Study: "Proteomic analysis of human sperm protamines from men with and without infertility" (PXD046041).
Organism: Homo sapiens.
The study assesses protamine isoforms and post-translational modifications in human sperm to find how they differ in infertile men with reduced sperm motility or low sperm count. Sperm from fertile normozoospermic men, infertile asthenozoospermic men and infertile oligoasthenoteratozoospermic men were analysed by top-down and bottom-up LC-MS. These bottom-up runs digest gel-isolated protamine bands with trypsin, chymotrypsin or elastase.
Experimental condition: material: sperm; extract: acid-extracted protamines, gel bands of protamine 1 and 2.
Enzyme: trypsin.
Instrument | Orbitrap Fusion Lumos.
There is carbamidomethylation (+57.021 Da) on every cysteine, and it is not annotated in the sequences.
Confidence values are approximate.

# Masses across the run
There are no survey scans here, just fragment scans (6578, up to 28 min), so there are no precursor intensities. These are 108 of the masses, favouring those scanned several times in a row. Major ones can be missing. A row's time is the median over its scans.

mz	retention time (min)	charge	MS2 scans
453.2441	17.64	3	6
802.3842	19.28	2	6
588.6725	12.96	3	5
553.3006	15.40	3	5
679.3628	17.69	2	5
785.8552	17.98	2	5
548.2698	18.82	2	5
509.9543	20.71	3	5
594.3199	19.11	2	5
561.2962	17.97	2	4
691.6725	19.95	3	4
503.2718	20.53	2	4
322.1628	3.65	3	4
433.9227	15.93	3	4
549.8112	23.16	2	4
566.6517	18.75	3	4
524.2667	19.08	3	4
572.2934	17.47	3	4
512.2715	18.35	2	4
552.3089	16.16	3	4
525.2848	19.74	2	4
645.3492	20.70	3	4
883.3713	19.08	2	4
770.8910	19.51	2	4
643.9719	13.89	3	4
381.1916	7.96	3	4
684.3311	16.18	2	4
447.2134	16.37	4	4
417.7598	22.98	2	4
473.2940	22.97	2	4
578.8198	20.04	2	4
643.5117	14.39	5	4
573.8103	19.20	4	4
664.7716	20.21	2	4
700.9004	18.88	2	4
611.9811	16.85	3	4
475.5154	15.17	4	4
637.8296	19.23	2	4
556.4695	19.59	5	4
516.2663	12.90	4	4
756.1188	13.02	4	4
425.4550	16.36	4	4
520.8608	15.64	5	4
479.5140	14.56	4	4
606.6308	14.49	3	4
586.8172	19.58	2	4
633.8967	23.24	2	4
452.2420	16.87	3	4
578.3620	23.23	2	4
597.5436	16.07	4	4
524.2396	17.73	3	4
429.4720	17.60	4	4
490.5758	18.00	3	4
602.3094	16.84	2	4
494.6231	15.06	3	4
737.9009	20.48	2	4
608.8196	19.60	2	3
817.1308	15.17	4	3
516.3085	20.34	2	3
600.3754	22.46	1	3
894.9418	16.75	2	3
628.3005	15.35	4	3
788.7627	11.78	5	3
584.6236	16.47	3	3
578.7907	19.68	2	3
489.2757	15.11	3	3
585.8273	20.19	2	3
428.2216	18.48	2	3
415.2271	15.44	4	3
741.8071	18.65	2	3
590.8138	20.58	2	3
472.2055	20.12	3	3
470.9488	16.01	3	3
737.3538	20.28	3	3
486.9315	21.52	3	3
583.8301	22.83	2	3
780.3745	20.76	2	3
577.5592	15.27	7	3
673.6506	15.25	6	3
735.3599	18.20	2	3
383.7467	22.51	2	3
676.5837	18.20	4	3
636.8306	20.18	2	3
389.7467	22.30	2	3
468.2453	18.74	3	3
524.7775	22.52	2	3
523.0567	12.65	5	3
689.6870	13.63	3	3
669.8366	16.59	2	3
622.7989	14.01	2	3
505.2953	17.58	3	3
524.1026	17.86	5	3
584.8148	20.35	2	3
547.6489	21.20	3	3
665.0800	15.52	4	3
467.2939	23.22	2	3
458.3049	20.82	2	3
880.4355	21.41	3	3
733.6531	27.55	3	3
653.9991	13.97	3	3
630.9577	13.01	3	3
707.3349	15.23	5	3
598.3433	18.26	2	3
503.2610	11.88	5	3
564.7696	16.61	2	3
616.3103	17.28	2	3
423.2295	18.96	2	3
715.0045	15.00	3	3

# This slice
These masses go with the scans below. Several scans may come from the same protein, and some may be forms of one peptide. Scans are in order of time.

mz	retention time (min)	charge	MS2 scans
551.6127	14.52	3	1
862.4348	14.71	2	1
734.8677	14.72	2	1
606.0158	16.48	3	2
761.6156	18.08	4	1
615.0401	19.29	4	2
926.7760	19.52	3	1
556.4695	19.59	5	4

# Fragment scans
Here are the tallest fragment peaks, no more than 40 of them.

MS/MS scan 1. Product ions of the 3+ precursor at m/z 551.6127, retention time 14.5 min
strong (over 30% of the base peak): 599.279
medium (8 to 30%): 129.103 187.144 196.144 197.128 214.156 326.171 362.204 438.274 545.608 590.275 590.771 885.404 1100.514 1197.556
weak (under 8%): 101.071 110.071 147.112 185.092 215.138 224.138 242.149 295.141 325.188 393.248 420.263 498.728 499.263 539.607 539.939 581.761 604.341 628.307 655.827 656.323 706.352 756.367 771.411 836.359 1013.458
Fragment ions:
599.279: y10^2
214.156: a2
545.608: prec-H2O^3
187.144: int(IT-CO)
590.771: y10-NH3^2
438.274: b4-H2O
590.275: y10-H2O^2
326.171: b3-NH3
197.128: int(IT-H2O)
129.103: y1-H2O
885.404: y7
1197.556: y10
1100.514: y9
362.204: y3
101.071: a1
628.307: y5
756.367: y6
325.188: b3-H2O
224.138: b2-H2O
215.138: int(IT)
147.112: y1
110.071: imm. H
242.149: b2
185.092: int(PS)
1013.458: y8
499.263: y4
498.728: y8-NH3^2
706.352: y12^2
655.827: y11^2
Match: QITIPSQEQEHSQK, very strong, 99%
Protein: Semenogelin-1 (SEMG1, P04279)

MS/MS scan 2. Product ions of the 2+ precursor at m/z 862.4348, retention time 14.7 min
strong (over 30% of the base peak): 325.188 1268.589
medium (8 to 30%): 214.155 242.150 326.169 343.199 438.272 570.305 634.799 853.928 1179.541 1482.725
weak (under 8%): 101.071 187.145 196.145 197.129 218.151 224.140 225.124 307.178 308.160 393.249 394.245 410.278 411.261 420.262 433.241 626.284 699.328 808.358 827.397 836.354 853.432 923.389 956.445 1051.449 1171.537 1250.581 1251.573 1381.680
Relative to scan 1, this peptide measures about 71.04 Da heavier. Shared peaks include that scan's b2. Shifted by that mass: scan 1's y1 to 218.151 (y2 here), y3 to 433.241 (y4 here), y4 to 570.305 (y5 here), y6 to 827.397 (y7 here), y7 to 956.445 (y8 here).
Fragment ions:
1268.589: y11
325.188: b3-H2O
343.199: b3
214.155: a2
634.799: y11^2
242.150: b2
438.272: b4-H2O
1482.725: y13
326.169: b3-NH3
853.928: prec-NH3^2
570.305: y5
853.432: prec-H2O^2
1251.573: y11-NH3
1250.581: y11-H2O
1381.680: y12
1171.537: y10
224.140: b2-H2O
218.151: y2
827.397: y7
433.241: y4
956.445: y8
101.071: a1
626.284: y11-NH3^2
225.124: b2-NH3
Match: QITIPSQEQEHSQKA, very strong, 99%
Protein: Semenogelin-1 (SEMG1, P04279)

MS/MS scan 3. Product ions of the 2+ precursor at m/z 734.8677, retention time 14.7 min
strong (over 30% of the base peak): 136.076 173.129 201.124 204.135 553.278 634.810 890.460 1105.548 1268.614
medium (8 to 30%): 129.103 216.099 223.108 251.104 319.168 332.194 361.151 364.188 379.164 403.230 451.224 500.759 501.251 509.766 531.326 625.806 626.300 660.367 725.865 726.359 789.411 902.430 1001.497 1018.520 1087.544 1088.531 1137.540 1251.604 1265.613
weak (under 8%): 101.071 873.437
Fragment ions:
173.129: a2
634.810: y11^2
1105.548: y10
136.076: imm. Y
890.460: y8
201.124: b2
1268.614: y11
553.278: y10^2
204.135: y2
789.411: y7
403.230: y4
1018.520: y9
625.806: y11-H2O^2
364.188: b3
531.326: y5
660.367: y6
1001.497: y9-NH3
501.251: y9-NH3^2
626.300: y11-NH3^2
726.359: prec-NH3^2
725.865: prec-H2O^2
129.103: y1-H2O
251.104: int(YS)
332.194: y3
1265.613: b11
1088.531: y10-NH3
509.766: y9^2
223.108: int(YS-CO)
361.151: int(YSQ-H2O)
1087.544: y10-H2O
1137.540: b10
216.099: int(SQ)
500.759: y9-H2O^2
451.224: b4
379.164: int(YSQ)
873.437: y8-NH3
101.071: imm. Q
Match: SIYSQTEEKAQGK, very strong, 99%
Protein: Semenogelin-1 (SEMG1, P04279)

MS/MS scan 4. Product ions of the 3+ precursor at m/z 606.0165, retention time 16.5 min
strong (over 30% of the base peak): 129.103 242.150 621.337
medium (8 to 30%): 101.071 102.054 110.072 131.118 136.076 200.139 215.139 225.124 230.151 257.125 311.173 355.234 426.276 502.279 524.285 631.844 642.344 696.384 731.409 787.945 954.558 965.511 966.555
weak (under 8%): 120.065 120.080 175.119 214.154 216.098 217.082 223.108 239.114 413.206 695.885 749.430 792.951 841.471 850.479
Fragment ions:
621.337: y6
242.150: b2
110.072: imm. H
311.173: y6^2
787.945: y15^2
225.124: b2-NH3
524.285: y5
200.139: int(AK)
631.844: y12^2
355.234: b3
257.125: y2
230.151: int(TK)
426.276: b4
731.409: y14^2
966.555: b9
965.511: y9
101.071: imm. Q
502.279: int(PPVAH)
696.384: y13^2 13C
642.344: int(PTVDTK)
102.054: y1-H2O
214.154: a2
413.206: int(PTVD)
217.082: int(DT)
120.065: y1
239.114: y2-H2O
749.430: y7
695.885: y13^2
850.479: y8
Match: IQIAKPTVDTKPPVAHT, very strong, 99%
Protein: Sperm axonemal maintenance protein CFAP97D1 (CFAP97D1, B2RV13)

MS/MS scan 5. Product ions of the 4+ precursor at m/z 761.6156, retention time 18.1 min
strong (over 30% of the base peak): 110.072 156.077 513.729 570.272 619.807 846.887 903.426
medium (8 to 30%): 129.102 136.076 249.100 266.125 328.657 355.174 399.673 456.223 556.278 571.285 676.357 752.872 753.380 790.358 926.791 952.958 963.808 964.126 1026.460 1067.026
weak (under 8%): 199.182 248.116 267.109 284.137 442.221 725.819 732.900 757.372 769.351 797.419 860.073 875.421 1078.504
Fragment ions:
513.729: b10^2
570.272: b11^2
619.807: b12^2
156.077: y1
110.072: imm. H
903.426: y15^2
846.887: y14^2
266.125: b2
952.958: y16^2
249.100: b2-NH3
399.673: b8^2
676.357: b13^2
926.791: y25^3
355.174: y3
1067.026: y18^2
456.223: b9^2
1026.460: b10
284.137: y2
725.819: y12^2
797.419: b15^2
267.109: y2-NH3
732.900: b14^2
1078.504: y9
757.372: prec-NH3^4
248.116: b2-H2O
Match: HQHGSHGGLDIVIIEQEDDSDRHLAQH, very strong, 99%
Protein: Semenogelin-1 (SEMG1, P04279)

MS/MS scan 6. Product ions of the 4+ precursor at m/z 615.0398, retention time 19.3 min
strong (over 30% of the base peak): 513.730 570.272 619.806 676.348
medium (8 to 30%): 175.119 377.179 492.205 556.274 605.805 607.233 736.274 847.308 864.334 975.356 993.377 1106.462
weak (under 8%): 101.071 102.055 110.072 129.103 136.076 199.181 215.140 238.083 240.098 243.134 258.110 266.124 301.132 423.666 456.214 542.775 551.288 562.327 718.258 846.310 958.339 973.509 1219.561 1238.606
Compared with scan 5, the neutral mass is about 586.30 Da lighter. Shared peaks include scan 5's b2, b9^2, b10^2, b11^2, b12^2 and b13^2. Moved by the same mass: that scan's y9 to 492.205 (y4 here).
Fragment ions:
619.806: b12^2
570.272: b11^2
513.730: b10^2
676.348: b13^2
993.377: y8
736.274: y6
864.334: y7
607.233: y5
847.308: y7-NH3
1106.462: y9
377.179: y3
492.205: y4
175.119: y1
240.098: int(EQ-H2O)
102.055: imm. E
423.666: y7-H2O^2
243.134: int(IE)
266.124: b2
110.072: imm. H
215.140: int(IE-CO)
258.110: int(EQ)
1238.606: b12
101.071: imm. Q
456.214: b9^2
Match: HQHGSHGGLDIVIIEQEDDSDR, very strong, 99%
Protein: Semenogelin-1 (SEMG1, P04279)

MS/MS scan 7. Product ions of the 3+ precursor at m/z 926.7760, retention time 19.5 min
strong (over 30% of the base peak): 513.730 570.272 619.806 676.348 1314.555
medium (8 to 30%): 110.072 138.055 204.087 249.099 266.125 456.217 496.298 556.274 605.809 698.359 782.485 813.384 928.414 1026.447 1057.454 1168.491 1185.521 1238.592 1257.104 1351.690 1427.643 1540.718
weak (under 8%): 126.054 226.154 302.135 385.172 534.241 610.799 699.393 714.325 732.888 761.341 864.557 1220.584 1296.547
Compared with scan 5, this peptide measures about 265.13 Da lighter. Recurring here: that scan's b2, b9^2, b10, b10^2, b11^2, b12^2, b13^2 and b14^2. Moved by the same mass, divided by the ion's charge: that scan's y9 to 813.384 (y7 here), y14^2 to 714.325 (y12^2 here).
Fragment ions:
513.730: b10^2
570.272: b11^2
619.806: b12^2
676.348: b13^2
1314.555: y11
1427.643: y12
698.359: y6
266.125: b2
1185.521: y10
1057.454: y9
928.414: y8
496.298: y4
110.072: imm. H
1540.718: y13
813.384: y7
249.099: b2-NH3
1257.104: y23^2
1168.491: y10-NH3
1238.592: b12
1026.447: b10
1351.690: b13
456.217: b9^2
1296.547: y11-H2O
385.172: b3-H2O
714.325: y12^2
732.888: b14^2
610.799: b12-H2O^2
1220.584: b12-H2O
Match: HQHGSHGGLDIVIIEQEDDSDRHLA, very strong, 99%
Protein: Semenogelin-1 (SEMG1, P04279)

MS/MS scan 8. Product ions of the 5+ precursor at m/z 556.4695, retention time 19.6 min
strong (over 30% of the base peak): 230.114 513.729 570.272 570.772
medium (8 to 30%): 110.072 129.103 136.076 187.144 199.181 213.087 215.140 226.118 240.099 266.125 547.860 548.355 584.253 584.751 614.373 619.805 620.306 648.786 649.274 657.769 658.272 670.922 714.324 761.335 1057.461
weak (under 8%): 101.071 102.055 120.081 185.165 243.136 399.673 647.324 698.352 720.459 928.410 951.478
Same neutral mass as scan 7, in a different charge state and at about the same time. The peaks in common include that scan's b2, b10^2, b11^2, b12^2, y6, y8, y9 and y12^2.
Fragment ions:
513.729: b10^2
570.772: b11^2 13C
570.272: b11^2
620.306: b12^2 13C
110.072: imm. H
619.805: b12^2
714.324: y12^2
215.140: int(IE-CO)
649.274: y11-NH3^2
584.751: y10-NH3^2
266.125: b2
1057.461: y9
584.253: y10-H2O^2
101.071: imm. Q
928.410: y8
698.352: y6
243.136: int(IE)
102.055: imm. E
399.673: b8^2
Match: HQHGSHGGLDIVIIEQEDDSDRHLA, strong, 90%
Protein: Semenogelin-1 (SEMG1, P04279)

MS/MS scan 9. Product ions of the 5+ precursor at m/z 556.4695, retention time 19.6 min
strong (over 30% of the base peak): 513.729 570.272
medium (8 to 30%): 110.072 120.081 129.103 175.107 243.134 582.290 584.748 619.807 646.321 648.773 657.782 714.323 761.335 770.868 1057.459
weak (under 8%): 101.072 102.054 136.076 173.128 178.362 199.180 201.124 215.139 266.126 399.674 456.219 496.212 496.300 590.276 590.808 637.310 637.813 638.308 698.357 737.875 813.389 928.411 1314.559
The same precursor as scan 8 and at about the same time. The peaks in common include that scan's b8^2, b10^2, b11^2, b12^2, y6, y8, y9 and y12^2.
Fragment ions:
513.729: b10^2
570.272: b11^2
619.807: b12^2
714.323: y12^2
110.072: imm. H
1057.459: y9
243.134: int(IE)
648.773: y11-H2O^2
770.868: y13^2
657.782: y11^2
584.748: y10-NH3^2
215.139: int(IE-CO)
266.126: b2
928.411: y8
101.072: imm. Q
102.054: imm. E
399.674: b8^2
813.389: y7
496.300: y4
698.357: y6
456.219: b9^2
1314.559: y11
Match: HQHGSHGGLDIVIIEQEDDSDRHLA, very strong, 99%
Protein: Semenogelin-1 (SEMG1, P04279)

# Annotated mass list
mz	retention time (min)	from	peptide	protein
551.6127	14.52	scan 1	QITIPSQEQEHSQK	SEMG1
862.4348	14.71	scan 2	QITIPSQEQEHSQKA	SEMG1
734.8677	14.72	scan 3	SIYSQTEEKAQGK	SEMG1
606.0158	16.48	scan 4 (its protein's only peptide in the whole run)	IQIAKPTVDTKPPVAHT	CFAP97D1 (rests on one peptide)
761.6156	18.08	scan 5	HQHGSHGGLDIVIIEQEDDSDRHLAQH	SEMG1
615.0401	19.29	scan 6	HQHGSHGGLDIVIIEQEDDSDR	SEMG1
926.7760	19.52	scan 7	HQHGSHGGLDIVIIEQEDDSDRHLA	SEMG1
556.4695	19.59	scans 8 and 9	HQHGSHGGLDIVIIEQEDDSDRHLA	SEMG1

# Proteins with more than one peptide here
- Scans 1, 2, 3, 5, 6, 7, 8 and 9: 6 peptides of Semenogelin-1 (SEMG1, P04279). These scans cover residues 313-325, 329-343 and 426-452 of its 462 residues.